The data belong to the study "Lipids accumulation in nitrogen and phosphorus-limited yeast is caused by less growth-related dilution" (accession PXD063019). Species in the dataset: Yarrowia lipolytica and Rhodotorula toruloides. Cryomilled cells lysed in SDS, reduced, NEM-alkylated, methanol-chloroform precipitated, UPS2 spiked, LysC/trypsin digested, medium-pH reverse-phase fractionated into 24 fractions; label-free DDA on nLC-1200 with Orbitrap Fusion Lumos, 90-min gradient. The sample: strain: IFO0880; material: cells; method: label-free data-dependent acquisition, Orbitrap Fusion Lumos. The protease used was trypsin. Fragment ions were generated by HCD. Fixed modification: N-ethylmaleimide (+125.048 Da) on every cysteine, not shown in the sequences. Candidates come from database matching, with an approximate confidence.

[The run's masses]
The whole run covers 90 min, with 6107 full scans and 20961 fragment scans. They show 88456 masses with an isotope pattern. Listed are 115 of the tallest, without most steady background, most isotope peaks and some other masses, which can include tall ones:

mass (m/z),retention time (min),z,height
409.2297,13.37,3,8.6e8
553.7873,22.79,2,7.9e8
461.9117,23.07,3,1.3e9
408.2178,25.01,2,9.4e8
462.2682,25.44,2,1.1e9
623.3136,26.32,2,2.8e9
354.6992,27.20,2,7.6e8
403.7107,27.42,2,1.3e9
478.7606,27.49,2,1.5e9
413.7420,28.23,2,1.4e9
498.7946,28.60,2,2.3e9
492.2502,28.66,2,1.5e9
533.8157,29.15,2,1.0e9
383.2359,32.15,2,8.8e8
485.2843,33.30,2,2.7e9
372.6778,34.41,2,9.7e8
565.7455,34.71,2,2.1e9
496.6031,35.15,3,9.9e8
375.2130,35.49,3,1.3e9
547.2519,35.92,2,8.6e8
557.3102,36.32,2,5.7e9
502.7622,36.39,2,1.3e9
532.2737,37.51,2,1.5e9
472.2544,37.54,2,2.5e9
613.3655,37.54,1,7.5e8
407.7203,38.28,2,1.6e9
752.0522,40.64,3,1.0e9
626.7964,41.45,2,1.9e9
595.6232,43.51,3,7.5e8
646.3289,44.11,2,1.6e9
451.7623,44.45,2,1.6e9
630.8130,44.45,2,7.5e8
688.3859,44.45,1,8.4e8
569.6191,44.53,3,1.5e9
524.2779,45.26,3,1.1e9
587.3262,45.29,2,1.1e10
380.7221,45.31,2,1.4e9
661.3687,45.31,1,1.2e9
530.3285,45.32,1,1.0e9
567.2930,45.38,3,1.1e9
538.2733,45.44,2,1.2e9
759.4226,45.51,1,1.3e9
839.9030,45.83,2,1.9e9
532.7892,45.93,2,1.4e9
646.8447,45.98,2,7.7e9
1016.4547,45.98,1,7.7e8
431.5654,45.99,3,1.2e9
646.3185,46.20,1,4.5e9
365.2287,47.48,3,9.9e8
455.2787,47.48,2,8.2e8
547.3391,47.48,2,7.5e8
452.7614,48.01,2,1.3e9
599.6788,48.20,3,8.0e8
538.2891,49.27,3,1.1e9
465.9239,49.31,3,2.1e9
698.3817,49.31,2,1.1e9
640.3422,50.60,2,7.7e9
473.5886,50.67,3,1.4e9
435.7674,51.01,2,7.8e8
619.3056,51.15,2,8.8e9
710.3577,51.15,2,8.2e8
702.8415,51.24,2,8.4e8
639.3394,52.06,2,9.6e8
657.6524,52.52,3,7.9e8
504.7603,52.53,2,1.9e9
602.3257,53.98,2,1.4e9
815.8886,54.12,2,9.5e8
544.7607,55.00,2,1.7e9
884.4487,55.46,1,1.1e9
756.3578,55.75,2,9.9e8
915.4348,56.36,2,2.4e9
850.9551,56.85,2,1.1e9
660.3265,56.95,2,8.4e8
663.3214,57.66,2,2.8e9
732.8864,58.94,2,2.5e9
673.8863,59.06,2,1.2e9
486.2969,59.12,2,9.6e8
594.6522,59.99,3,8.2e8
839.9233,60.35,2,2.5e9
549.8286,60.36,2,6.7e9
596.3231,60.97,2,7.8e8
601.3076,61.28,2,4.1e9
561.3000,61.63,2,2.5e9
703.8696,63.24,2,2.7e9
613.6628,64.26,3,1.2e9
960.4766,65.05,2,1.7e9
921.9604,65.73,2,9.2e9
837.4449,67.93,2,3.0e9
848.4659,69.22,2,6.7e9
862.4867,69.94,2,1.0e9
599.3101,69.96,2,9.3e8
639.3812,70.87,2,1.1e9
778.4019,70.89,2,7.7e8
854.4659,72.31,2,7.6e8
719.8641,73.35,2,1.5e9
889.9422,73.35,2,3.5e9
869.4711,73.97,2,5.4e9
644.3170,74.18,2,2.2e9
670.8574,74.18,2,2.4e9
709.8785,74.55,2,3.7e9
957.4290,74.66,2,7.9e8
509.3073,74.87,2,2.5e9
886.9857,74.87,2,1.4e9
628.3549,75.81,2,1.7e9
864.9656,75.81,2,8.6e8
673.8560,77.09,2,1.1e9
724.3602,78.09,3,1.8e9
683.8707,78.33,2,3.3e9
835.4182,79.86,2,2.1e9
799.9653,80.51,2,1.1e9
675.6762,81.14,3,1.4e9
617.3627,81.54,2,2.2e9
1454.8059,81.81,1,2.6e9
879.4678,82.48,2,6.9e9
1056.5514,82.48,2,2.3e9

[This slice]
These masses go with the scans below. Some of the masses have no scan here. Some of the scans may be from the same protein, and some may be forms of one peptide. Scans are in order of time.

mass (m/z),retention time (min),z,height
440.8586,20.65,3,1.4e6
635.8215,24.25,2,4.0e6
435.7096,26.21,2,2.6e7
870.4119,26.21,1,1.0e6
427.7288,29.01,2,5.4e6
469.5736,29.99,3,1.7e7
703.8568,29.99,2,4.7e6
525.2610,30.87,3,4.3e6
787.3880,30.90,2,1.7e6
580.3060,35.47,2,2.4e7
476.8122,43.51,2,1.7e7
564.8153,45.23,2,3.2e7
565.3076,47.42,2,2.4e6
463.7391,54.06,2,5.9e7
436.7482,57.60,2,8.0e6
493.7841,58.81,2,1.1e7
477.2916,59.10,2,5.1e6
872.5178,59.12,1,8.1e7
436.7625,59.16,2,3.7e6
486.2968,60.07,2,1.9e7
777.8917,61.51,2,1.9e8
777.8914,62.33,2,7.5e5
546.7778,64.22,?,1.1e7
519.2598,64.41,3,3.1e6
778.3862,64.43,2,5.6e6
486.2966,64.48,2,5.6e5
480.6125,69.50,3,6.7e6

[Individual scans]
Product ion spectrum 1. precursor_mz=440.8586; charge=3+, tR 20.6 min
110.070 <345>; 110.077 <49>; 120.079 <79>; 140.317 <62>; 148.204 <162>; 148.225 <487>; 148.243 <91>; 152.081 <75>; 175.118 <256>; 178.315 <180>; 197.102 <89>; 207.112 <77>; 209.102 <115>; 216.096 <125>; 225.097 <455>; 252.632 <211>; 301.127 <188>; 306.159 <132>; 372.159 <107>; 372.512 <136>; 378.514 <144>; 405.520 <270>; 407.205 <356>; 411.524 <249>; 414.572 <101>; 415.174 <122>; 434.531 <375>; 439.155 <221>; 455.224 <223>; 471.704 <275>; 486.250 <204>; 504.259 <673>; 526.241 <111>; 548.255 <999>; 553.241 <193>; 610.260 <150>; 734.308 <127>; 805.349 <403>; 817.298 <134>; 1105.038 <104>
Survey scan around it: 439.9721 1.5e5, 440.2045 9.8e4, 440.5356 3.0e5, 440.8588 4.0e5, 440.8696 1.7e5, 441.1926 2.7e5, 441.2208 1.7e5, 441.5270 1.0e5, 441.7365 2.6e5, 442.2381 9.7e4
Matched peaks:
175.118  y1 +R
306.159  y2 +M
407.205  y3 +T
504.259  y4 +P
252.632  y4^2
734.308  y6 +DD
805.349  y7 +A
471.704  y8^2 +H
553.241  y9^2 +Y
610.260  y10^2 +N
216.096  b2 +TN
817.298  b7
486.250  y4-H2O
209.102  int(HA)
301.127  int(YH)
439.155  int(HADD)
110.070  imm. H
Candidates, best first: {"TNYHADDPTMR": "99%"}
From: BY PROTMAP: gi|342319821|gb|EGU11767.1| Proteophosphoglycan ppg4 [Rhodotorula glutinis ATCC 204091] (FGENESH: predicted gene_4.138, A0A0K3CH38)

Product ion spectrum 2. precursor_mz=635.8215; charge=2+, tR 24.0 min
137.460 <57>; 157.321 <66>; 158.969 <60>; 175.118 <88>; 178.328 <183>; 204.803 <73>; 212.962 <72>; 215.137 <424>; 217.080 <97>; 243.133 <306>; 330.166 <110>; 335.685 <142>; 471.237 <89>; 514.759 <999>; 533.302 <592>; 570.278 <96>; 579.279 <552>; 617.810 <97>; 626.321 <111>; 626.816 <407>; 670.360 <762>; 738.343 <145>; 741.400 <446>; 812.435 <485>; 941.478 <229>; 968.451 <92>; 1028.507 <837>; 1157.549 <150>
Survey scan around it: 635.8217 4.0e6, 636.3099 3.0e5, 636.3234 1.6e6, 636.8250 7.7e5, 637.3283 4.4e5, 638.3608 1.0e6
Matched peaks: none made
Candidates, best first: not identified

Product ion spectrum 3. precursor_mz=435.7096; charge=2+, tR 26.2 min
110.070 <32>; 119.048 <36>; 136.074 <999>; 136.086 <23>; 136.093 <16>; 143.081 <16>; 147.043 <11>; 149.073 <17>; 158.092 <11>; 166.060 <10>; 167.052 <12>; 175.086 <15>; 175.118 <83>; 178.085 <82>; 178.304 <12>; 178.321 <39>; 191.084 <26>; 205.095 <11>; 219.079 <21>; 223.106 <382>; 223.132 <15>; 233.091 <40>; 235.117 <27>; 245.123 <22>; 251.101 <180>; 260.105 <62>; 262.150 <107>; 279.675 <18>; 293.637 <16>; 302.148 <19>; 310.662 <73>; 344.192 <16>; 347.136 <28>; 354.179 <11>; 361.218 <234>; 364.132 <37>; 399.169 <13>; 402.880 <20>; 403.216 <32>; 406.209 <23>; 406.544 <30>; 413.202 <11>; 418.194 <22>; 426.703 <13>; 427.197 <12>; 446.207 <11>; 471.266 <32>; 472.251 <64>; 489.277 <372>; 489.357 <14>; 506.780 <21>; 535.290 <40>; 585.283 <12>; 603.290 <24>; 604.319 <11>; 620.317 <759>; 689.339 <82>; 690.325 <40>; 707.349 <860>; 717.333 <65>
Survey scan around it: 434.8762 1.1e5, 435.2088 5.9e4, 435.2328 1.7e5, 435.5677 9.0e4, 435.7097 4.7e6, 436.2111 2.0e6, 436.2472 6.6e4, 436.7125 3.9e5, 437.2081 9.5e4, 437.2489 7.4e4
Matched peaks:
175.118  y1 +R
262.150  y2 +S
361.218  y3 +V
489.277  y4 +Q
620.317  y5 +M
310.662  y5^2
707.349  y6 +S
354.179  y6^2
251.101  b2 +YS
158.092  y1-NH3
245.123  y2-NH3
344.192  y3-NH3
471.266  y4-H2O
472.251  y4-NH3
603.290  y5-NH3
302.148  y5-NH3^2
689.339  y6-H2O
690.325  y6-NH3
233.091  b2-H2O
364.132  b3-H2O
223.106  a2
426.703  prec-H2O^2
427.197  prec-NH3^2
191.084  int(SM-CO)
219.079  int(SM)
260.105  int(MQ)
347.136  int(SMQ)
446.207  int(SMQV)
136.074  imm. Y
Candidates, best first: {"YSMQVSR": "99%"}
From: m7GpppX diphosphatase (FGENESH: predicted gene_3.497, A0A0K3CCA6)

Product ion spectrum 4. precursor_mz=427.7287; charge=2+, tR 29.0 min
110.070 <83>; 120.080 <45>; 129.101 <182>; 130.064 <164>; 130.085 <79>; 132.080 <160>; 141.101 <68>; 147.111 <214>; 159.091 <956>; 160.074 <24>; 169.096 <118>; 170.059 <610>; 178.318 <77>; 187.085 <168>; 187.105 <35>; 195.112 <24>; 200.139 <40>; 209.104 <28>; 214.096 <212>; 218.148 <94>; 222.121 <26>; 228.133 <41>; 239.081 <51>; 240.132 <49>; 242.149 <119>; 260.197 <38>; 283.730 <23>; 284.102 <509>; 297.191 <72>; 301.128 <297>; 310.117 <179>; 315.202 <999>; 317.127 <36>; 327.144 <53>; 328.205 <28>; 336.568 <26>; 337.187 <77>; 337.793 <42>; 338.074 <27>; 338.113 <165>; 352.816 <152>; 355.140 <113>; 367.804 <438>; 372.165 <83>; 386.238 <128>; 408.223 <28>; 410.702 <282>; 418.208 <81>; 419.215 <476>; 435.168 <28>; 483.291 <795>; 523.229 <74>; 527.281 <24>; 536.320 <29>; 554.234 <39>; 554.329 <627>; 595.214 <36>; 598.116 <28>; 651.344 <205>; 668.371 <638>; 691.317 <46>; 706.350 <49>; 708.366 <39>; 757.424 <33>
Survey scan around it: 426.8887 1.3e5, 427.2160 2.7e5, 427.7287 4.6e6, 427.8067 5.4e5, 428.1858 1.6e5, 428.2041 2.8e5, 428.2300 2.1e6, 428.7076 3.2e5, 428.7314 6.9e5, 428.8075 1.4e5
Matched peaks:
147.111  y1 +K
218.148  y2 +A
315.202  y3 +P
386.238  y4 +A
483.291  y5 +P
242.149  y5^2
554.329  y6 +A
668.371  y7 +N
301.128  b2 +WN
372.165  b3 +A
129.101  y1-H2O
130.085  y1-NH3
200.139  y2-H2O
297.191  y3-H2O
651.344  y7-NH3
284.102  b2-NH3
355.140  b3-NH3
523.229  b5-NH3
691.317  b7-NH3
419.215  prec-NH3^2
141.101  int(AP-CO)
169.096  int(AP)
240.132  int(APA)
337.187  int(APAP)
159.091  imm. W
Candidates, best first: {"WNAPAPAK": "99%"}
From: BY PROTMAP: gi|472588549|gb|EMS26021.1| DUF726 domain protein [Rhodosporidium toruloides NP11] gi|647396338|emb|CDR38427.1| RHTO0S03e09406g1_1 [Rhodosporidium toruloides] (FGENESH: predicted gene_1.484, A0A0K3C703)

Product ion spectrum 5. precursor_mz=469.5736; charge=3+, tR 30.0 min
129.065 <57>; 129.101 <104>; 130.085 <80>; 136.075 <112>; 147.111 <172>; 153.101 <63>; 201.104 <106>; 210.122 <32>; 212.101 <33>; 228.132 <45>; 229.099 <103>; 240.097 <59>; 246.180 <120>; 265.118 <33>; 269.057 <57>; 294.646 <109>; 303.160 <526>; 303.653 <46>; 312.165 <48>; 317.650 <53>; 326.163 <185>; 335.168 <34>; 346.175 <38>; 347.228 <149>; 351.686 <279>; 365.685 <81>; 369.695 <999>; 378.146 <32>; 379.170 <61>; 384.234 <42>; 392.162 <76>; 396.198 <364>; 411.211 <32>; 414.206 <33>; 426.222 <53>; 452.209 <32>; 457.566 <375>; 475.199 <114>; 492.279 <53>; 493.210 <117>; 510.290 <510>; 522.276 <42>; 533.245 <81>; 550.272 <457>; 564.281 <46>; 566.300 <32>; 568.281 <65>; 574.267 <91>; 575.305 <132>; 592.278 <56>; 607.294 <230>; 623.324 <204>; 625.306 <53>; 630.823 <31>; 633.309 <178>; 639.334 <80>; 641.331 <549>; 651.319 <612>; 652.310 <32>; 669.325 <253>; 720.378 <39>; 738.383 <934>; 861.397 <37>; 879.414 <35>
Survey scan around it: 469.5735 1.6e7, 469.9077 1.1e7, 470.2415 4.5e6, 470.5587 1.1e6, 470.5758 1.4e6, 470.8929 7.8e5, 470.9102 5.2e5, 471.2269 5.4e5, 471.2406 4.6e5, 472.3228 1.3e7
Matched peaks:
147.111  y1 +K
246.180  y2 +V
347.228  y3 +T
510.290  y4 +Y
641.331  y5 +M
738.383  y6 +P
369.695  y6^2
575.305  y10^2
639.334  y11^2 +Q
414.206  b3 +EQR
568.281  b5 +PG
669.325  b6 +T
335.168  b6^2
129.101  y1-H2O
130.085  y1-NH3
492.279  y4-H2O
623.324  y5-H2O
312.165  y5-H2O^2
720.378  y6-H2O
411.211  y7-H2O^2
566.300  y10-H2O^2
630.823  y11-NH3^2
240.097  b2-H2O
396.198  b3-H2O
550.272  b5-H2O
651.319  b6-H2O
326.163  b6-H2O^2
879.414  b8-H2O
201.104  int(PM-CO)
229.099  int(PM)
265.118  int(YT)
392.162  int(PMY)
493.210  int(TPMY)
592.278  int(PMYTV)
136.075  imm. Y
Candidates, best first: {"EQRPGTPMYTVK": "99%"}
From: Elongation factor 2 (AAT19DRAFT_14093, A0A2T0AAN7)

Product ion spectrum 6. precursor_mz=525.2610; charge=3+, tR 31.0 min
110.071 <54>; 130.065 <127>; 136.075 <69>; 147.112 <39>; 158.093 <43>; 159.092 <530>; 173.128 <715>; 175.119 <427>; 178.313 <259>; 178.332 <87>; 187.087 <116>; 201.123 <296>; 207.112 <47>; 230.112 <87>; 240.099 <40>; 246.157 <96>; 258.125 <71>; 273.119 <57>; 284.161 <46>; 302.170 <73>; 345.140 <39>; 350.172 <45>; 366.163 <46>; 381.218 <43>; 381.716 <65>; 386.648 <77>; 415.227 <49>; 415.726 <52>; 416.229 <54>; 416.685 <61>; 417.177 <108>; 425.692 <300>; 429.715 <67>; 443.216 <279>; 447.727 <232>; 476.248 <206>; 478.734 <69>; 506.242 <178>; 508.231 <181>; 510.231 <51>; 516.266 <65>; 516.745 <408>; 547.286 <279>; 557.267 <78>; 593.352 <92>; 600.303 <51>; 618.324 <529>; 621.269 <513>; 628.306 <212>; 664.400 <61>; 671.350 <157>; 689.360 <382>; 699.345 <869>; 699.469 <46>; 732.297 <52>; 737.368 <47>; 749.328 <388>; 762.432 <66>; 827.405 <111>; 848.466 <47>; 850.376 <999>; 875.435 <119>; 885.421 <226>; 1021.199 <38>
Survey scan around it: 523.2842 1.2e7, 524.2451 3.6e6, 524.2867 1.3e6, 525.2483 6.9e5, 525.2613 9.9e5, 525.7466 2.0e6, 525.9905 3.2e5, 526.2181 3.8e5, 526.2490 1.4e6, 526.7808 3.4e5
Matched peaks:
147.112  y1 +K
476.248  y5
547.286  y6 +A
618.324  y7 +A
689.360  y8 +A
875.435  y9 +W
557.267  b5
628.306  b6 +A
699.345  b7 +A
350.172  b7^2
885.421  b8 +W
443.216  b8^2
478.734  b9^2 +A
230.112  y5-NH3^2
600.303  y7-H2O
671.350  y8-H2O
429.715  y9-NH3^2
273.119  int(GNT)
159.092  imm. W
Candidates, best first: {"RAAEEAAWAAAGNTGK": "99%"}
From: BY PROTMAP: gi|472585019|gb|EMS22585.1| ATP-dependent helicase STH1/SNF2 [Rhodosporidium toruloides NP11] gi|647403338|emb|CDR49466.1| RHTO0S27e00276g1_1 [Rhodosporidium toruloides] (FGENESH: predicted gene_6.23, A0A0K3CFD9)
Looks chimeric with: SLTQDMEAR, 2+, precursor 525.75. Ions: y1 175.119, b2 201.123, y2 246.157, b3 302.170, y4 506.242, y5 621.269, y6 749.328, y7 850.376

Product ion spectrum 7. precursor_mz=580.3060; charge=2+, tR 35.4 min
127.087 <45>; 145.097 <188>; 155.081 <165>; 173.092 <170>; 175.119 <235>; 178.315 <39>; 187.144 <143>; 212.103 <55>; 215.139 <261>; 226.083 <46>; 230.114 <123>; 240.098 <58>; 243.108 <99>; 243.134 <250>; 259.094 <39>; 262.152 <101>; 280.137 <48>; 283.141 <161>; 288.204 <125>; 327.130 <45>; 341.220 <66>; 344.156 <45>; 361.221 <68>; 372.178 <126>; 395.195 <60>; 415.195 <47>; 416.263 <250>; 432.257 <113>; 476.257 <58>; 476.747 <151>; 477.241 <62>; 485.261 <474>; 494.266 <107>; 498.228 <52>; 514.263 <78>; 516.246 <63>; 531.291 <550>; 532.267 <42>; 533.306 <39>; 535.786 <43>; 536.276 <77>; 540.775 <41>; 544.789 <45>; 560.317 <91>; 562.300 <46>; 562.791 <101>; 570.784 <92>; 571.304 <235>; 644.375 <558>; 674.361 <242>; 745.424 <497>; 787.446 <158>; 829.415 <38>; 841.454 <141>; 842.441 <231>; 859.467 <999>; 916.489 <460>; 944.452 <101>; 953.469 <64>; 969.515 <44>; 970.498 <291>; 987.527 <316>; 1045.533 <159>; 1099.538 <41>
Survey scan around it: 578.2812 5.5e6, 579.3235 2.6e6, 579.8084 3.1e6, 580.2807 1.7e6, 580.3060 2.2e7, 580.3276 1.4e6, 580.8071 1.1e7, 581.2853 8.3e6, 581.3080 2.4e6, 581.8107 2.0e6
Matched peaks:
175.119  y1 +R
288.204  y2 +L
416.263  y3 +Q
531.291  y4 +D
644.375  y5 +L
745.424  y6 +T
859.467  y7 +N
987.527  y8 +Q
494.266  y8^2
544.789  y9^2 +T
173.092  b2 +AT
415.195  b4 +QN
516.246  b5 +T
514.263  y4-NH3
841.454  y7-H2O
842.441  y7-NH3
969.515  y8-H2O
970.498  y8-NH3
485.261  y8-H2O^2
535.786  y9-H2O^2
536.276  y9-NH3^2
155.081  b2-H2O
283.141  b3-H2O
498.228  b5-H2O
145.097  a2
571.304  prec-H2O^2
187.144  int(TL-CO)
212.103  int(TQ-H2O)
215.139  int(TL)
230.114  int(TQ)
243.108  int(QN)
344.156  int(TQN)
Candidates, best first: {"ATQNTLDQLR": "99%"}
From: Hamartin protein-domain containing protein (FGENESH: predicted gene_4.188, A0A0K3CH82)
Looks chimeric with: IEELNQAVSR, 2+, precursor 579.81. Ions: b2 243.134, y2 262.152, y3 361.221, b3 372.178, y4 432.257, y5 560.317, y6 674.361, y7 787.446, y8 916.489, y9 1045.533

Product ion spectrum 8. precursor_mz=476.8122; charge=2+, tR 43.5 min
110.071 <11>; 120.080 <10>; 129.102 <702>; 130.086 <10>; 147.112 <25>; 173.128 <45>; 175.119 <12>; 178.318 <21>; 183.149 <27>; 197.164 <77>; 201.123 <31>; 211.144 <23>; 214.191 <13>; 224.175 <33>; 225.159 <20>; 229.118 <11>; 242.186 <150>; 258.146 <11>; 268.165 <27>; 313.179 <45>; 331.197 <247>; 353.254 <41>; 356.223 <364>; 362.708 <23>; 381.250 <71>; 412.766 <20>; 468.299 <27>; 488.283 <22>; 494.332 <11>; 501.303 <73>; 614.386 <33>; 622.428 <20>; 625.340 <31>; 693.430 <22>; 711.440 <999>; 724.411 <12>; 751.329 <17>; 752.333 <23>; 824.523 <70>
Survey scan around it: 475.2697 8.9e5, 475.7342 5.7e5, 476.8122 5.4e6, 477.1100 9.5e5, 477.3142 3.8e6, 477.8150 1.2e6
Matched peaks:
147.112  y1 +K
331.197  y3 +PS
501.303  y5 +GI
614.386  y6 +L
711.440  y7 +P
356.223  y7^2
824.523  y8 +I
412.766  y8^2
242.186  b2 +KI
622.428  b6
129.102  y1-H2O
130.086  y1-NH3
693.430  y7-H2O
224.175  b2-H2O
225.159  b2-NH3
214.191  a2
468.299  prec-NH3^2
183.149  int(IP-CO)
211.144  int(IP)
268.165  int(PLG)
381.250  int(IPLG)
Candidates, best first: {"KIPLGIPSK": "99%"}
From: 3-oxoacyl-[acyl-carrier protein] reductase (Rt10032_c15g5414, A0A511KM25)

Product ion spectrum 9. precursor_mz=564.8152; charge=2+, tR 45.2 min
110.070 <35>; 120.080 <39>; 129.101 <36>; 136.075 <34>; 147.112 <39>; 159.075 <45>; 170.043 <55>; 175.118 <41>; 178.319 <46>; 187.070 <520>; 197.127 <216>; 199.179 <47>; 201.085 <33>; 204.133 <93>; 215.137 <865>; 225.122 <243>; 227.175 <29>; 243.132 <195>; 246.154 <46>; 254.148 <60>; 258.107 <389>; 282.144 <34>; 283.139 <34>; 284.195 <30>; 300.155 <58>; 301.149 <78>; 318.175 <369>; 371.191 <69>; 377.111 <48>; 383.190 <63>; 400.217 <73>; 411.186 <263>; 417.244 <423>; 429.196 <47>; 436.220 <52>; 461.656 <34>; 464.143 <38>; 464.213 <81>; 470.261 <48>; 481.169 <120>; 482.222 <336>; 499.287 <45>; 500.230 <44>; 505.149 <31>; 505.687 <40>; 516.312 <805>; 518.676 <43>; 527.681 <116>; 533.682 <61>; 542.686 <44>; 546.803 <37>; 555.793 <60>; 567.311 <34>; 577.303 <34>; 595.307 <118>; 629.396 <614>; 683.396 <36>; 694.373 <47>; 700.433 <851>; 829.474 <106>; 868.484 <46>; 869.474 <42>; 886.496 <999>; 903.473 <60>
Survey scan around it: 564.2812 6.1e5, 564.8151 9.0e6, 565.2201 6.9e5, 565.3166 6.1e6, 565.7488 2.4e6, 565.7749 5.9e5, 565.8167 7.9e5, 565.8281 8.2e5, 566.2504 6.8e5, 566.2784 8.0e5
Matched peaks:
147.112  y1 +K
204.133  y2 +G
318.175  y3 +N
417.244  y4 +V
516.312  y5 +V
629.396  y6 +I
700.433  y7 +A
829.474  y8 +E
886.496  y9 +G
243.132  b2 +EL
300.155  b3 +G
429.196  b4 +E
500.230  b5 +A
129.101  y1-H2O
301.149  y3-NH3
400.217  y4-NH3
499.287  y5-NH3
868.484  y9-H2O
869.474  y9-NH3
225.122  b2-H2O
282.144  b3-H2O
411.186  b4-H2O
482.222  b5-H2O
595.307  b6-H2O
694.373  b7-H2O
215.137  a2
159.075  int(GE-CO)
187.070  int(GE)
201.085  int(EA)
258.107  int(GEA)
284.195  int(AIV)
371.191  int(LGEA)
Candidates, best first: {"ELGEAIVVNGK": "99%"}
From: 3-oxoacyl-[acyl-carrier protein] reductase (Rt10032_c15g5414, A0A511KM25)

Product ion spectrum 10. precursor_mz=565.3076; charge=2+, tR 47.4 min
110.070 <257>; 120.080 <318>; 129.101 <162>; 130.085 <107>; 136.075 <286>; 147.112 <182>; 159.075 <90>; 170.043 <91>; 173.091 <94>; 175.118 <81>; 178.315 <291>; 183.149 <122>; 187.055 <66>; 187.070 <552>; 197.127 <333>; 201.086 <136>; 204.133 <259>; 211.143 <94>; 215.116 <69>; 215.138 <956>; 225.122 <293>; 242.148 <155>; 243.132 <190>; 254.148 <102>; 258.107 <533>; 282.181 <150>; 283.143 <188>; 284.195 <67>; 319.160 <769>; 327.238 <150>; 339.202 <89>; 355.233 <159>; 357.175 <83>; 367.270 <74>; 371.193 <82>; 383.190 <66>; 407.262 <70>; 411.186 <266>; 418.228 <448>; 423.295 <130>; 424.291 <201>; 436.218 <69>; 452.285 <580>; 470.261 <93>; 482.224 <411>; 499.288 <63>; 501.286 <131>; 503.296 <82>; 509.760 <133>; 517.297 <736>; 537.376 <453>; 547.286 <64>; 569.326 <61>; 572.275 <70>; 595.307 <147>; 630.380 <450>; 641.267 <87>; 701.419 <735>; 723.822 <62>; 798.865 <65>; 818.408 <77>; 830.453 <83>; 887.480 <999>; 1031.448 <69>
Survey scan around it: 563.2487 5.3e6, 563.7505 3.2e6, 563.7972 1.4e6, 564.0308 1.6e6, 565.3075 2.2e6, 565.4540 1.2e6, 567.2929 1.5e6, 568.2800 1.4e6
Compared with scan 9, the neutral mass is about 0.98 Da heavier. The peaks in common include scan 9's b2, y1 and y2. Shifted by that mass: scan 9's y3 to 319.160, y4 to 418.228, y5 to 517.297, y6 to 630.380, y7 to 701.419.
Matched peaks:
147.112  y1 +K
204.133  y2 +G
319.160  y3 +N[Deamidated]
418.228  y4 +V
517.297  y5 +V
630.380  y6 +I
701.419  y7 +A
830.453  y8 +E
887.480  y9 +G
243.132  b2 +EL
129.101  y1-H2O
130.085  y1-NH3
225.122  b2-H2O
411.186  b4-H2O
482.224  b5-H2O
595.307  b6-H2O
215.138  a2
159.075  int(GE-CO)
173.091  int(EA-CO)
187.070  int(GE)
201.086  int(EA)
258.107  int(GEA)
284.195  int(AIV)
371.193  int(LGEA)
Candidates, best first: {"ELGEAIVVN[Deamidated]GK": "99%"}
From: 3-oxoacyl-[acyl-carrier protein] reductase (Rt10032_c15g5414, A0A511KM25)

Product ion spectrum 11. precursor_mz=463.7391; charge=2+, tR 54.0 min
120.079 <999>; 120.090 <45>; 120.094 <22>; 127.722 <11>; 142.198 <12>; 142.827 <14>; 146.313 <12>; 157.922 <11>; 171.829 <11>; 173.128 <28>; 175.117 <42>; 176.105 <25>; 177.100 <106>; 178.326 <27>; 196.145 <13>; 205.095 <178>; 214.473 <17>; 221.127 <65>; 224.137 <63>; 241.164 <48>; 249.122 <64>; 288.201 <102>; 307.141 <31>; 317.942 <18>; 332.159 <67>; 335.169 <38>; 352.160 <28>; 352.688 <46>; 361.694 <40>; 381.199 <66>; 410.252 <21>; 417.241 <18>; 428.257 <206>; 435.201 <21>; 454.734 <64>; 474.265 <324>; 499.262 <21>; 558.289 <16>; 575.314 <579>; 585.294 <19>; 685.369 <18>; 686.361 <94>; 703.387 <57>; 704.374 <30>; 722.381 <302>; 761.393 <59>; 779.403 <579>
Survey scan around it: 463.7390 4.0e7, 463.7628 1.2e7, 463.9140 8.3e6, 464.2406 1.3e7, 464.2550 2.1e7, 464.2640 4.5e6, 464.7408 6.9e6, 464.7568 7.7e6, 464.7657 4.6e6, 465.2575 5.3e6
Matched peaks:
175.117  y1 +R
288.201  y2 +L
417.241  y3 +E
474.265  y4 +G
575.314  y5 +T
722.381  y6 +F
361.694  y6^2
779.403  y7 +G
205.095  b2 +FG
352.160  b3 +F
558.289  y5-NH3
704.374  y6-H2O
352.688  y6-H2O^2
761.393  y7-H2O
381.199  y7-H2O^2
435.201  b4-H2O
177.100  a2
454.734  prec-H2O^2
221.127  int(FT-CO)
249.122  int(FT)
120.079  imm. F
Candidates, best first: {"FGFTGELR": "99%"}
From: Elongation factor 2 (AAT19DRAFT_14093, A0A2T0AAN7)

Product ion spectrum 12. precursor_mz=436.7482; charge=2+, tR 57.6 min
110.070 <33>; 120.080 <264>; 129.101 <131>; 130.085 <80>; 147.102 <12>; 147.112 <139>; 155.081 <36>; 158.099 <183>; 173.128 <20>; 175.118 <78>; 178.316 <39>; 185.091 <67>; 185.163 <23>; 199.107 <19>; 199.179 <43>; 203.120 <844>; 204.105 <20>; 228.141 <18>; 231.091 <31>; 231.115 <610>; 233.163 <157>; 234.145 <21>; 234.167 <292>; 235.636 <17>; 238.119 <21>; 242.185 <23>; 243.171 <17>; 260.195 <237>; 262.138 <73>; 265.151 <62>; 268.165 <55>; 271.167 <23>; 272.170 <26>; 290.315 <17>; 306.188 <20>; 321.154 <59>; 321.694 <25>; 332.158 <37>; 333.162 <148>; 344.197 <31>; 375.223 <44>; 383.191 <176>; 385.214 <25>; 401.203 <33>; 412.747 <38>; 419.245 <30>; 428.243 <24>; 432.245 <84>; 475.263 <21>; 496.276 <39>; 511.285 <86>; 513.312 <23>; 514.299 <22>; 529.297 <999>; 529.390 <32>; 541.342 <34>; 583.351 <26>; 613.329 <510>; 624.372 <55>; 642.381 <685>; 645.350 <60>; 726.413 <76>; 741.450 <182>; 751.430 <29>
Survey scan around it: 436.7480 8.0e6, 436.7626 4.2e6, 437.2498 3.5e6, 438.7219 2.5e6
Matched peaks:
147.112  y1 +K
262.138  y2 +D
375.223  y3 +L
432.245  y4 +G
529.297  y5 +P
265.151  y5^2
642.381  y6 +I
321.694  y6^2
741.450  y7 +V
231.115  b2 +MV
344.197  b3 +I
129.101  y1-H2O
130.085  y1-NH3
511.285  y5-H2O
624.372  y6-H2O
203.120  a2
428.243  prec-NH3^2
155.081  int(PG)
268.165  int(IPG)
383.191  int(PGLD)
Candidates, best first: {"MVIPGLDK": "99%"}
From: Uncharacterized protein (FGENESH: predicted gene_1.396, A0A0K3C7S4)

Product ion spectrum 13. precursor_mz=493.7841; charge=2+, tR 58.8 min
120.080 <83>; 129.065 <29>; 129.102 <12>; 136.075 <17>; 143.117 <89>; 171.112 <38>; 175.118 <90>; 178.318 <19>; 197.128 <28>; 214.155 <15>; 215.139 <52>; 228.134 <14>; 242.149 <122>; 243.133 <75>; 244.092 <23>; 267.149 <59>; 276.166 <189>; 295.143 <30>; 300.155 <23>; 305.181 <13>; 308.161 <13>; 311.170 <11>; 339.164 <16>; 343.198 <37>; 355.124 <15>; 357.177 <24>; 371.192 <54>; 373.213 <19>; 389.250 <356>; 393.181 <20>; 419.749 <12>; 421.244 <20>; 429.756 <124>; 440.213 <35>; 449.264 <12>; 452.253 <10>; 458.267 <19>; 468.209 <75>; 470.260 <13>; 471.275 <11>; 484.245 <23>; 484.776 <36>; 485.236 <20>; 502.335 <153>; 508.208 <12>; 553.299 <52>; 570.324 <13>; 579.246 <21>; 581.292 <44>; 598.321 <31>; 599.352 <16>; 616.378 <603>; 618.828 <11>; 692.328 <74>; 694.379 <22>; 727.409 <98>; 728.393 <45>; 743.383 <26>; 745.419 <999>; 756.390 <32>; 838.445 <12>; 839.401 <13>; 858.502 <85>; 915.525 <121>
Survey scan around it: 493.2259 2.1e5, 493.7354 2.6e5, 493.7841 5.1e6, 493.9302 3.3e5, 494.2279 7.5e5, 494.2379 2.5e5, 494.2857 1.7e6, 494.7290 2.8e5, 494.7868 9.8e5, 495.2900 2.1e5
Matched peaks:
175.118  y1 +R
276.166  y2 +T
389.250  y3 +L
502.335  y4 +L
616.378  y5 +N
745.419  y6 +E
373.213  y6^2
858.502  y7 +I
429.756  y7^2
915.525  y8 +G
458.267  y8^2
129.065  b2 +AG
242.149  b3 +I
371.192  b4 +E
485.236  b5 +N
598.321  b6 +L
599.352  y5-NH3
727.409  y6-H2O
728.393  y6-NH3
421.244  y7-NH3^2
449.264  y8-H2O^2
468.209  b5-NH3
581.292  b6-NH3
694.379  b7-NH3
214.155  a3
343.198  a4
570.324  a6
484.776  prec-H2O^2
143.117  int(GI-CO)
171.112  int(GI)
197.128  int(LT-H2O)
215.139  int(LT)
228.134  int(NL)
243.133  int(IE)
244.092  int(EN)
300.155  int(GIE)
339.164  int(IEN-H2O)
357.177  int(IEN)
470.260  int(IENL)
Candidates, best first: {"AGIENLLTR": "99%"}
From: WW domain-containing protein (Rt10032_c03g1233, A0A511KBB0)

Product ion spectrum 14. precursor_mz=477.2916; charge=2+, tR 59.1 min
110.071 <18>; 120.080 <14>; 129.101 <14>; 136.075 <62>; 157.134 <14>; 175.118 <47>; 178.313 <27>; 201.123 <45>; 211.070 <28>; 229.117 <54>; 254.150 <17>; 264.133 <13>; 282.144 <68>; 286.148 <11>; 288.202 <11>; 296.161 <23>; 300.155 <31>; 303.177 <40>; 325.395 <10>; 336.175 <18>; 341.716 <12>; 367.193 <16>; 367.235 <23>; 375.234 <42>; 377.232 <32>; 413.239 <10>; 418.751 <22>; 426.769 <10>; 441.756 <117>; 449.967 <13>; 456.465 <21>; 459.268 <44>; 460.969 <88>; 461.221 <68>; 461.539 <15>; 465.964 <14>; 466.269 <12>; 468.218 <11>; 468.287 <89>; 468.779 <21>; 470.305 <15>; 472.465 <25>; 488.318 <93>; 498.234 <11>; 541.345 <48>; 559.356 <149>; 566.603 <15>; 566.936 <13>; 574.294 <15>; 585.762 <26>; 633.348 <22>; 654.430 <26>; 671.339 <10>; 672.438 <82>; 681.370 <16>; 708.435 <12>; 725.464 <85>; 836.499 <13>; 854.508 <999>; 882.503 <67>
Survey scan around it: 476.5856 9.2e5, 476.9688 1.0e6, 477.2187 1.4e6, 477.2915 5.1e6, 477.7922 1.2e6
Matched peaks: none made
Candidates, best first: unknown

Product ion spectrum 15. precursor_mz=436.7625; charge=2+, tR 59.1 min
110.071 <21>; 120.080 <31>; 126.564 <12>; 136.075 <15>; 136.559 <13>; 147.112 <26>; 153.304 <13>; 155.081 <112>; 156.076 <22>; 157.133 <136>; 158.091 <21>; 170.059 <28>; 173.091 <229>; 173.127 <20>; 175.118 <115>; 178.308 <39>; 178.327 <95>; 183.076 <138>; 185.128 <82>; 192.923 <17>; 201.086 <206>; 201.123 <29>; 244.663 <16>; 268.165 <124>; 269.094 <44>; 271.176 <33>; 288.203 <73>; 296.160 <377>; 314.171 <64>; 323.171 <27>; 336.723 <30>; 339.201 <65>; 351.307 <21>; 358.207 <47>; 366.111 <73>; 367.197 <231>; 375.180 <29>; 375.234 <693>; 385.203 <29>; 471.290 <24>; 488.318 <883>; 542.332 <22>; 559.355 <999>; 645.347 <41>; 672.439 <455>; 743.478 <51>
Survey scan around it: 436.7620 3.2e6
Matched peaks:
175.118  y1 +R
288.203  y2 +I
375.234  y3 +S
488.318  y4 +L
244.663  y4^2
559.355  y5 +A
672.439  y6 +L
336.723  y6^2
743.478  y7 +A
201.086  b2 +EA
314.171  b3 +L
385.203  b4 +A
158.091  y1-NH3
271.176  y2-NH3
358.207  y3-NH3
471.290  y4-NH3
542.332  y5-NH3
183.076  b2-H2O
296.160  b3-H2O
367.197  b4-H2O
173.091  a2
157.133  int(AL-CO)
173.127  int(LS-CO)
185.128  int(AL)
201.123  int(LS)
Candidates, best first: {"EALALSIR": "99%"}
From: Elongation factor 2 (AAT19DRAFT_14093, A0A2T0AAN7)

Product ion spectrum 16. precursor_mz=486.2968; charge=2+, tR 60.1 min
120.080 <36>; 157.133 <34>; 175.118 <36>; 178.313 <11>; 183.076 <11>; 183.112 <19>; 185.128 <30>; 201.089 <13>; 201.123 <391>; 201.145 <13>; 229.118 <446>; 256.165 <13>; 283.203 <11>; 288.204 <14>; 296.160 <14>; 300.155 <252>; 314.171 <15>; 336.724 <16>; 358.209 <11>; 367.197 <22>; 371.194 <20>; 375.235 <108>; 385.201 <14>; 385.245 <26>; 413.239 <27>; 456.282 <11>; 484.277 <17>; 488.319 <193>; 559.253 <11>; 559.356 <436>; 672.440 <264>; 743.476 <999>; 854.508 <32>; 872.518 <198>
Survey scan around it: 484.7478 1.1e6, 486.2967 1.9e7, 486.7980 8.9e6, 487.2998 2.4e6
Relative to scan 15, this peptide measures about 99.07 Da heavier. The peaks in common include scan 15's y1, y2, y3, y4, y5, y6, y6^2 and y7. Moved by the same mass: that scan's b2 to 300.155 (b3 here), b3 to 413.239 (b4 here), b4 to 484.277 (b5 here).
Matched peaks:
175.118  y1 +R
288.204  y2 +I
375.235  y3 +S
488.319  y4 +L
559.356  y5 +A
672.440  y6 +L
336.724  y6^2
743.476  y7 +A
872.518  y8 +E
229.118  b2 +VE
300.155  b3 +A
413.239  b4 +L
484.277  b5 +A
358.209  y3-NH3
854.508  y8-H2O
201.123  a2
385.245  a4
456.282  a5
157.133  int(AL-CO)
183.076  int(EA-H2O)
185.128  int(AL)
201.089  int(EA)
256.165  int(ALA)
296.160  int(EAL-H2O)
314.171  int(EAL)
Candidates, best first: {"VEALALSIR": "99%"}
From: Elongation factor 2 (AAT19DRAFT_14093, A0A2T0AAN7)

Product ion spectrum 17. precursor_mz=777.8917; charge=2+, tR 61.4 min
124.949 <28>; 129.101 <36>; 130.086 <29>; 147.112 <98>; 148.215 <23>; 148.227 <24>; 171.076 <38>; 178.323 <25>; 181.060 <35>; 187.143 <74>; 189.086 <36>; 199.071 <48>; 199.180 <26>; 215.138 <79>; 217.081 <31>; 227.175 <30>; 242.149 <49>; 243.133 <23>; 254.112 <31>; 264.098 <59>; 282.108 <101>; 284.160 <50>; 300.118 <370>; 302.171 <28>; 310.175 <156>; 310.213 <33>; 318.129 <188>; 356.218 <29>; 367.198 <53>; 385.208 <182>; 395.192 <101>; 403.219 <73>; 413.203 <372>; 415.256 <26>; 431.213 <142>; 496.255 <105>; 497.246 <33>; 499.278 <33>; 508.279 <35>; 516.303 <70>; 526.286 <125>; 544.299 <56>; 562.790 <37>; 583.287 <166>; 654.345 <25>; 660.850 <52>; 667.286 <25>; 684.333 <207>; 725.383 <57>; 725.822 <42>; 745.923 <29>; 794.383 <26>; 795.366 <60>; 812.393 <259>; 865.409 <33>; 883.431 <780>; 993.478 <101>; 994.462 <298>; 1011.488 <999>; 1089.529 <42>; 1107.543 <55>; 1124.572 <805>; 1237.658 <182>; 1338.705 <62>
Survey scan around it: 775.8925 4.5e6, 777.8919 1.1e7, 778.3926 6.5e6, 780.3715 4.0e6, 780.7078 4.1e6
Matched peaks:
147.112  y1 +K
310.175  y2 +Y
496.255  y3 +W
583.287  y4 +S
684.333  y5 +T
812.393  y6 +Q
883.431  y7 +A
1011.488  y8 +Q
1124.572  y9 +L
562.790  y9^2
1237.658  y10 +L
1338.705  y11 +T
217.081  b2 +ES
318.129  b3 +T
431.213  b4 +L
544.299  b5 +L
129.101  y1-H2O
130.086  y1-NH3
794.383  y6-H2O
795.366  y6-NH3
993.478  y8-H2O
994.462  y8-NH3
497.246  y8-H2O^2
1107.543  y9-NH3
660.850  y11-H2O^2
199.071  b2-H2O
300.118  b3-H2O
413.203  b4-H2O
526.286  b5-H2O
654.345  b6-H2O
725.383  b7-H2O
189.086  a2
403.219  a4
516.303  a5
187.143  int(TL-CO)
199.180  int(LL-CO)
215.138  int(TL)
227.175  int(LL)
242.149  int(LQ)
284.160  int(STL-H2O)
302.171  int(STL)
415.256  int(STLL)
Candidates, best first: {"ESTLLQAQTSWYK": "99%"}
From: WW domain-containing protein (Rt10032_c03g1233, A0A511KBB0)

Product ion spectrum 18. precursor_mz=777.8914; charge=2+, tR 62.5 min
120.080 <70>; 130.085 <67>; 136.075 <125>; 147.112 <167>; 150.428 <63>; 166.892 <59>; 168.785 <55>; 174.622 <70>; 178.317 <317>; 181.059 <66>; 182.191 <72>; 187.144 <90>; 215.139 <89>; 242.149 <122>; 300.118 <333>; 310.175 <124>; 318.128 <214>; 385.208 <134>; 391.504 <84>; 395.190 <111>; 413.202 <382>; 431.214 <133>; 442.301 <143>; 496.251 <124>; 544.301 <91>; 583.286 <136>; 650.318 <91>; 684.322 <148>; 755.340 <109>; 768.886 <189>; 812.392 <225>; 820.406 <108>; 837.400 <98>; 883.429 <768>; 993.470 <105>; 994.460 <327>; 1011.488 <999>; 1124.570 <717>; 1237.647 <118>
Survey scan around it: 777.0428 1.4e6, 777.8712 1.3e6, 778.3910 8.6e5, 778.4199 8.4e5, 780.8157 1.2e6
The same precursor as scan 17. Recurring here: scan 17's y2, y3, y4, y6, y7, y8, y9 and y10.
Matched peaks:
147.112  y1 +K
310.175  y2 +Y
496.251  y3 +W
583.286  y4 +S
812.392  y6 +QT
883.429  y7 +A
1011.488  y8 +Q
1124.570  y9 +L
1237.647  y10 +L
318.128  b3 +EST
431.214  b4 +L
544.301  b5 +L
130.085  y1-NH3
993.470  y8-H2O
994.460  y8-NH3
300.118  b3-H2O
413.202  b4-H2O
768.886  prec-H2O^2
187.144  int(TL-CO)
215.139  int(TL)
242.149  int(LQ)
136.075  imm. Y
Candidates, best first: {"ESTLLQAQTSWYK": "99%"}
From: WW domain-containing protein (Rt10032_c03g1233, A0A511KBB0)

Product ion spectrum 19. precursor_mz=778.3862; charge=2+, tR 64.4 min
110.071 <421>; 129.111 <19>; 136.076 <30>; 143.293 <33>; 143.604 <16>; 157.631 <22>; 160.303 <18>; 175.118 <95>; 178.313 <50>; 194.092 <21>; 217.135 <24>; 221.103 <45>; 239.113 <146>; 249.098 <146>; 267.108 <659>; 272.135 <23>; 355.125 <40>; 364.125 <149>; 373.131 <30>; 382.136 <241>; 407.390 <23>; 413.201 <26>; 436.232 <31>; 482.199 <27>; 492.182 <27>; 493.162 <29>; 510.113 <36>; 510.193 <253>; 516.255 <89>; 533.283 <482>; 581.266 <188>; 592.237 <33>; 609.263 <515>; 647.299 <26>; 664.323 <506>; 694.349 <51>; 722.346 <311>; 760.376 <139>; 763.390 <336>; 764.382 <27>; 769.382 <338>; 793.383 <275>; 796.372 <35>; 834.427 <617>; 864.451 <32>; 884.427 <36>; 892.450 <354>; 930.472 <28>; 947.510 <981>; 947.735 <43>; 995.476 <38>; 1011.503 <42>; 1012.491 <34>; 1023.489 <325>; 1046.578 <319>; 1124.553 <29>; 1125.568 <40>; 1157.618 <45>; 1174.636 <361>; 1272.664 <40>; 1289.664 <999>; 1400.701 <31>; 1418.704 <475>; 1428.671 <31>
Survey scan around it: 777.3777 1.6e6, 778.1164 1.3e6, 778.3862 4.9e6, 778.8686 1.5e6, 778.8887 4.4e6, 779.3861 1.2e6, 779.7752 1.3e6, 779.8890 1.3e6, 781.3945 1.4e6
Matched peaks:
175.118  y1 +R
436.232  y3 +FN
533.283  y4 +P
664.323  y5 +M
763.390  y6 +V
834.427  y7 +A
947.510  y8 +L
1046.578  y9 +V
1174.636  y10 +Q
1289.664  y11 +D
1418.704  y12 +E
267.108  b2 +HE
382.136  b3 +D
510.193  b4 +Q
609.263  b5 +V
722.346  b6 +L
793.383  b7 +A
892.450  b8 +V
1023.489  b9 +M
272.135  y2-NH3
516.255  y4-NH3
647.299  y5-NH3
1157.618  y10-NH3
1400.701  y12-H2O
249.098  b2-H2O
364.125  b3-H2O
492.182  b4-H2O
493.162  b4-NH3
592.237  b5-NH3
239.113  a2
482.199  a4
581.266  a5
694.349  a6
864.451  a8
769.382  prec-H2O^2
355.125  int(EDQ-H2O)
373.131  int(EDQ)
110.071  imm. H
Candidates, best first: {"HEDQVLAVMPFNR": "99%"}
From: non-specific serine/threonine protein kinase (RHTO0S_02e05160g, A0A061APK5)

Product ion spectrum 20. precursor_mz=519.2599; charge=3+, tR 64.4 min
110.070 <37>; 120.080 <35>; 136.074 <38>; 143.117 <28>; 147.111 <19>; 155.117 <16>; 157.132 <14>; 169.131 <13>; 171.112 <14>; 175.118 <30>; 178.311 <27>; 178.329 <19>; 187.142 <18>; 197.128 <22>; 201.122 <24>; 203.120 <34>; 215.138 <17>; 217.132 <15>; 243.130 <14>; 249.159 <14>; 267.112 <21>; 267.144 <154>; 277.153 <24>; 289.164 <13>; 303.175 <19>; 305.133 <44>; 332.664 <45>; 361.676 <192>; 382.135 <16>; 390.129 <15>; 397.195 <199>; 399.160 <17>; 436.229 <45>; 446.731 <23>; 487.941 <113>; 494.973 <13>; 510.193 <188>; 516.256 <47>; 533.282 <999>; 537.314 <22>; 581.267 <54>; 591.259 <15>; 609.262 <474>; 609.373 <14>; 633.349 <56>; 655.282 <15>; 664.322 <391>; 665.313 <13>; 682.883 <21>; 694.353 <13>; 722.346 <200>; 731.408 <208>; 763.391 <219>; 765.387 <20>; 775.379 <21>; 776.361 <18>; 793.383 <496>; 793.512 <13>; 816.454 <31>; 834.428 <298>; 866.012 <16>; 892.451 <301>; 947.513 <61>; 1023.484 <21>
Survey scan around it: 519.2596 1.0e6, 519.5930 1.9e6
Same neutral mass as scan 19, in a different charge state and at about the same time. Shared peaks include scan 19's b9, y1, y3, y4, y5, y6, y7 and y8.
Matched peaks:
175.118  y1 +R
289.164  y2 +N
436.229  y3 +F
533.282  y4 +P
267.144  y4^2
664.322  y5 +M
332.664  y5^2
763.391  y6 +V
834.428  y7 +A
947.513  y8 +L
382.135  b3 +HED
510.193  b4 +Q
609.262  b5 +V
305.133  b5^2
722.346  b6 +L
361.676  b6^2
793.383  b7 +A
397.195  b7^2
892.451  b8 +V
446.731  b8^2
1023.484  b9 +M
516.256  y4-NH3
775.379  b7-H2O
776.361  b7-NH3
581.267  a5
694.353  a6
765.387  a7
143.117  int(AV-CO)
171.112  int(AV)
110.070  imm. H
120.080  imm. F
Candidates, best first: {"HEDQVLAVMPFNR": "99%"}
From: non-specific serine/threonine protein kinase (RHTO0S_02e05160g, A0A061APK5)

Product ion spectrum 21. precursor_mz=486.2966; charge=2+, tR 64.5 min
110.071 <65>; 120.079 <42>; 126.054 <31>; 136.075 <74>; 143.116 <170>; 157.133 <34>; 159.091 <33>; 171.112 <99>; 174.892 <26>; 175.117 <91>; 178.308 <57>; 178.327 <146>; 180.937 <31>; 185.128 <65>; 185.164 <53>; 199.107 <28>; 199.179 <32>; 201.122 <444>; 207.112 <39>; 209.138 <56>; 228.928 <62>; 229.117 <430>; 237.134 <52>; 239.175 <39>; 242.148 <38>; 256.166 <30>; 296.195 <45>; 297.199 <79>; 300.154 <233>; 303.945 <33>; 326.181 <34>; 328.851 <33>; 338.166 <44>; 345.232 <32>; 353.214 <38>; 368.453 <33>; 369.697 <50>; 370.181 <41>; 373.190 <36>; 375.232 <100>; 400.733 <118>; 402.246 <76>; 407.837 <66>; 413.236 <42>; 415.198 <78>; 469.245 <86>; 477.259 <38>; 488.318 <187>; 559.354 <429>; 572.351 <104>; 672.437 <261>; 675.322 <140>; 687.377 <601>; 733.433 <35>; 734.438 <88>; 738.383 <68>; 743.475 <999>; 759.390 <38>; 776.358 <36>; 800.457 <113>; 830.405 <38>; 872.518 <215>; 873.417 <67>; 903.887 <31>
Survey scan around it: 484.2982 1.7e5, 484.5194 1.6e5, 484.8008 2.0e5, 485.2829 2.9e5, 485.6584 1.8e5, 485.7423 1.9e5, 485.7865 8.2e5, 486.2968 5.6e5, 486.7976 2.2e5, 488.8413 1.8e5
The same precursor as scan 16, but 4 min later. Recurring here: scan 16's b4, y1, y3, y4, y5, y6, y7 and y8.
Matched peaks:
175.117  y1 +R
375.232  y3 +SI
488.318  y4 +L
559.354  y5 +A
672.437  y6 +L
743.475  y7 +A
872.518  y8 +E
229.117  b2 +VE
300.154  b3 +A
413.236  b4 +L
201.122  a2
157.133  int(AL-CO)
185.128  int(AL)
256.166  int(ALA)
Candidates, best first: {"VEALALSIR": "99%"}
From: Elongation factor 2 (AAT19DRAFT_14093, A0A2T0AAN7)

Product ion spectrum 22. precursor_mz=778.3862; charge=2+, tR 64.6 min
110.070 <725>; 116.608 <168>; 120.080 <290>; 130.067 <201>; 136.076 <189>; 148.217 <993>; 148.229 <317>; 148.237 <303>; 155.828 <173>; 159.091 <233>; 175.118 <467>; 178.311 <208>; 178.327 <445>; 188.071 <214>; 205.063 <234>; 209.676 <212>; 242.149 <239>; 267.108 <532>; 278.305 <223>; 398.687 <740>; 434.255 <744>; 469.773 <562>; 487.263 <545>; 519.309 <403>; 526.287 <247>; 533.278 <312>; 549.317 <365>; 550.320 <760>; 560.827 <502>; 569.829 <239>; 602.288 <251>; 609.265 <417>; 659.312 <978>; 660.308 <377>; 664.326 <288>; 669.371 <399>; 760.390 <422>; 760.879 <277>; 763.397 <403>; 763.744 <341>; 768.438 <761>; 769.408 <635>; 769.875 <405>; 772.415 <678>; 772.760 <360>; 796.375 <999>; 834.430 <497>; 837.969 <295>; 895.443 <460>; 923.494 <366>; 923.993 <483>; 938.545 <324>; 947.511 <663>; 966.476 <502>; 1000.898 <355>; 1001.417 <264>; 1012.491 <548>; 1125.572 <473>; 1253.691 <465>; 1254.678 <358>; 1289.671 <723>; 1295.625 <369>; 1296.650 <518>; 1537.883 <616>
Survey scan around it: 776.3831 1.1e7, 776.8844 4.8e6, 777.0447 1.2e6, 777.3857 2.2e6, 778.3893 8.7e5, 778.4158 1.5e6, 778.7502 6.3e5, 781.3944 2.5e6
The same precursor as scan 19 and at about the same time. Recurring here: that scan's b5, y1, y4, y5, y6, y7, y8 and y11.
Matched peaks:
175.118  y1 +R
533.278  y4 +PFN
664.326  y5 +M
763.397  y6 +V
834.430  y7 +A
947.511  y8 +L
1289.671  y11 +DQV
267.108  b2 +HE
609.265  b5 +DQV
769.875  prec-NH3^2
110.070  imm. H
120.080  imm. F
Candidates, best first: {"HEDQVLAVMPFNR": "99%"}
From: non-specific serine/threonine protein kinase (RHTO0S_02e05160g, A0A061APK5)
Looks chimeric with: RGTSVPAVVAVTDLAVHGDGTPGR, 3+, precursor 778.08. Ions: y5 487.263, y6 602.288, y7 659.312, b7 669.371, b8 768.438, y8 796.375, y9 895.443, b10 938.545, y10 966.476, b13 1253.691

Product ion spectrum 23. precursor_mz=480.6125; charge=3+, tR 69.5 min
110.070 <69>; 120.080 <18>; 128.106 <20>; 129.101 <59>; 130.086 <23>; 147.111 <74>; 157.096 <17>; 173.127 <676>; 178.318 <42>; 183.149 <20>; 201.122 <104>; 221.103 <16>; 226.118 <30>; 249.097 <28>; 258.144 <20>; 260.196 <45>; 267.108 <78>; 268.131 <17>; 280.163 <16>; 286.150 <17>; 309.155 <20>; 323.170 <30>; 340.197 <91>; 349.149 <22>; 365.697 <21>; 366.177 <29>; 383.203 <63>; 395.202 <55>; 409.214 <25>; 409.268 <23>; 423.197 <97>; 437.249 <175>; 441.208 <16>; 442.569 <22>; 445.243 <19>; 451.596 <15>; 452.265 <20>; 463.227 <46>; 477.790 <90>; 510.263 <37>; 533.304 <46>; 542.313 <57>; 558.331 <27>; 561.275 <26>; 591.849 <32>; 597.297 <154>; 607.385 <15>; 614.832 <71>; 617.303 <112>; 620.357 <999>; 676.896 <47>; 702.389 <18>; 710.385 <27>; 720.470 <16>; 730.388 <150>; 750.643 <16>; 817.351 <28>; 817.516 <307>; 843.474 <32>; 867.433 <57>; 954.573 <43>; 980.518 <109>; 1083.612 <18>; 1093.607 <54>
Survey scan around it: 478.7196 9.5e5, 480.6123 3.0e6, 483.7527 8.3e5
Matched peaks:
147.111  y1 +K
260.196  y2 +L
607.385  y5 +YAL
720.470  y6 +L
817.516  y7 +P
409.268  y7^2
954.573  y8 +H
477.790  y8^2
1083.612  y9 +E
542.313  y9^2
591.849  y10^2 +V
620.357  y11^2 +G
676.896  y12^2 +L
201.122  b2 +SL
258.144  b3 +G
129.101  y1-H2O
130.086  y1-NH3
533.304  y9-H2O^2
173.127  a2
157.096  int(GV)
249.097  int(EH-H2O)
267.108  int(EH)
366.177  int(VEH)
423.197  int(GVEH)
445.243  int(PLYA)
463.227  int(VEHP)
558.331  int(PLYAL)
110.070  imm. H
Candidates, best first: {"SLGVEHPLYALLK": "99%"}
From: m7GpppX diphosphatase (FGENESH: predicted gene_3.497, A0A0K3CCA6)

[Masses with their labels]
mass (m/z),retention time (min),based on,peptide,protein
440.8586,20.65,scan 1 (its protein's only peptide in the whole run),TNYHADDPTMR,BY PROTMAP: gi|342319821|gb|EGU11767.1| Proteophosphoglycan ppg4 [Rhodotorula glutinis ATCC 204091] (A0A0K3CH38) (rests on one peptide)
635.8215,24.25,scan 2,no label,-
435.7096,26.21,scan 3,YSMQVSR,m7GpppX diphosphatase (A0A0K3CCA6)
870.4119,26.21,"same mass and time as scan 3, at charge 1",YSMQVSR,m7GpppX diphosphatase (A0A0K3CCA6)
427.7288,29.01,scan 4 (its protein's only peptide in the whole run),WNAPAPAK,BY PROTMAP: gi|472588549|gb|EMS26021.1| DUF726 domain protein [Rhodosporidium toruloides NP11] gi|647396338|emb|CDR38427.1| RHTO0S03e09406g1_1 [Rhodosporidium toruloides] (A0A0K3C703) (rests on one peptide)
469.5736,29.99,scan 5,EQRPGTPMYTVK,Elongation factor 2 (A0A2T0AAN7)
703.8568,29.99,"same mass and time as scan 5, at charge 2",EQRPGTPMYTVK,Elongation factor 2 (A0A2T0AAN7)
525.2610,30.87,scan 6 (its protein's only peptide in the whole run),RAAEEAAWAAAGNTGK,BY PROTMAP: gi|472585019|gb|EMS22585.1| ATP-dependent helicase STH1/SNF2 [Rhodosporidium toruloides NP11] gi|647403338|emb|CDR49466.1| RHTO0S27e00276g1_1 [Rhodosporidium toruloides] (A0A0K3CFD9) (rests on one peptide)
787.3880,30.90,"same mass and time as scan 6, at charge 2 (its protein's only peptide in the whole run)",RAAEEAAWAAAGNTGK,BY PROTMAP: gi|472585019|gb|EMS22585.1| ATP-dependent helicase STH1/SNF2 [Rhodosporidium toruloides NP11] gi|647403338|emb|CDR49466.1| RHTO0S27e00276g1_1 [Rhodosporidium toruloides] (A0A0K3CFD9) (rests on one peptide)
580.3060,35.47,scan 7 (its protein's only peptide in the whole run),ATQNTLDQLR,Hamartin protein-domain containing protein (A0A0K3CH82) (rests on one peptide)
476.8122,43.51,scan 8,KIPLGIPSK,3-oxoacyl-[acyl-carrier protein] reductase (A0A511KM25)
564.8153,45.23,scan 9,ELGEAIVVNGK,3-oxoacyl-[acyl-carrier protein] reductase (A0A511KM25)
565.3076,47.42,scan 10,ELGEAIVVN[Deamidated]GK,3-oxoacyl-[acyl-carrier protein] reductase (A0A511KM25)
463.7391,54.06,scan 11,FGFTGELR,Elongation factor 2 (A0A2T0AAN7)
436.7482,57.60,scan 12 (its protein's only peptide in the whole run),MVIPGLDK,Uncharacterized protein (A0A0K3C7S4) (rests on one peptide)
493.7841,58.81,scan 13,AGIENLLTR,WW domain-containing protein (A0A511KBB0)
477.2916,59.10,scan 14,no label,-
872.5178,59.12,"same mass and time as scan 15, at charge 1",EALALSIR,Elongation factor 2 (A0A2T0AAN7)
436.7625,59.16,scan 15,EALALSIR,Elongation factor 2 (A0A2T0AAN7)
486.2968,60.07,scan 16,VEALALSIR,Elongation factor 2 (A0A2T0AAN7)
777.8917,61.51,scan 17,ESTLLQAQTSWYK,WW domain-containing protein (A0A511KBB0)
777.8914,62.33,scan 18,ESTLLQAQTSWYK,WW domain-containing protein (A0A511KBB0)
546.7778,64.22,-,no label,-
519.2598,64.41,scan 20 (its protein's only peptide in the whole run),HEDQVLAVMPFNR,non-specific serine/threonine protein kinase (A0A061APK5) (rests on one peptide)
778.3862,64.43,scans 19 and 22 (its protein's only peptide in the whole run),HEDQVLAVMPFNR,non-specific serine/threonine protein kinase (A0A061APK5) (rests on one peptide)
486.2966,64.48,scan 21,VEALALSIR,Elongation factor 2 (A0A2T0AAN7)
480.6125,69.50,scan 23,SLGVEHPLYALLK,m7GpppX diphosphatase (A0A0K3CCA6)

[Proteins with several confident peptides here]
- Scans 3 and 23: 2 peptides of m7GpppX diphosphatase (FGENESH: predicted gene_3.497, A0A0K3CCA6). These scans cover residues 121-127 and 312-324 of its 328 residues.
- Scans 5, 11, 15, 16 and 21: 4 peptides of Elongation factor 2 (AAT19DRAFT_14093, A0A2T0AAN7). These scans cover residues 802-813, 822-829 and 859-867 of its 886 residues.
- Scans 8, 9 and 10: 2 peptides of 3-oxoacyl-[acyl-carrier protein] reductase (Rt10032_c15g5414, A0A511KM25). These scans cover residues 223-242 of its 296 residues.
- Scans 13, 17 and 18: 2 peptides of WW domain-containing protein (Rt10032_c03g1233, A0A511KBB0). These scans cover residues 551-559 and 621-633 of its 1059 residues.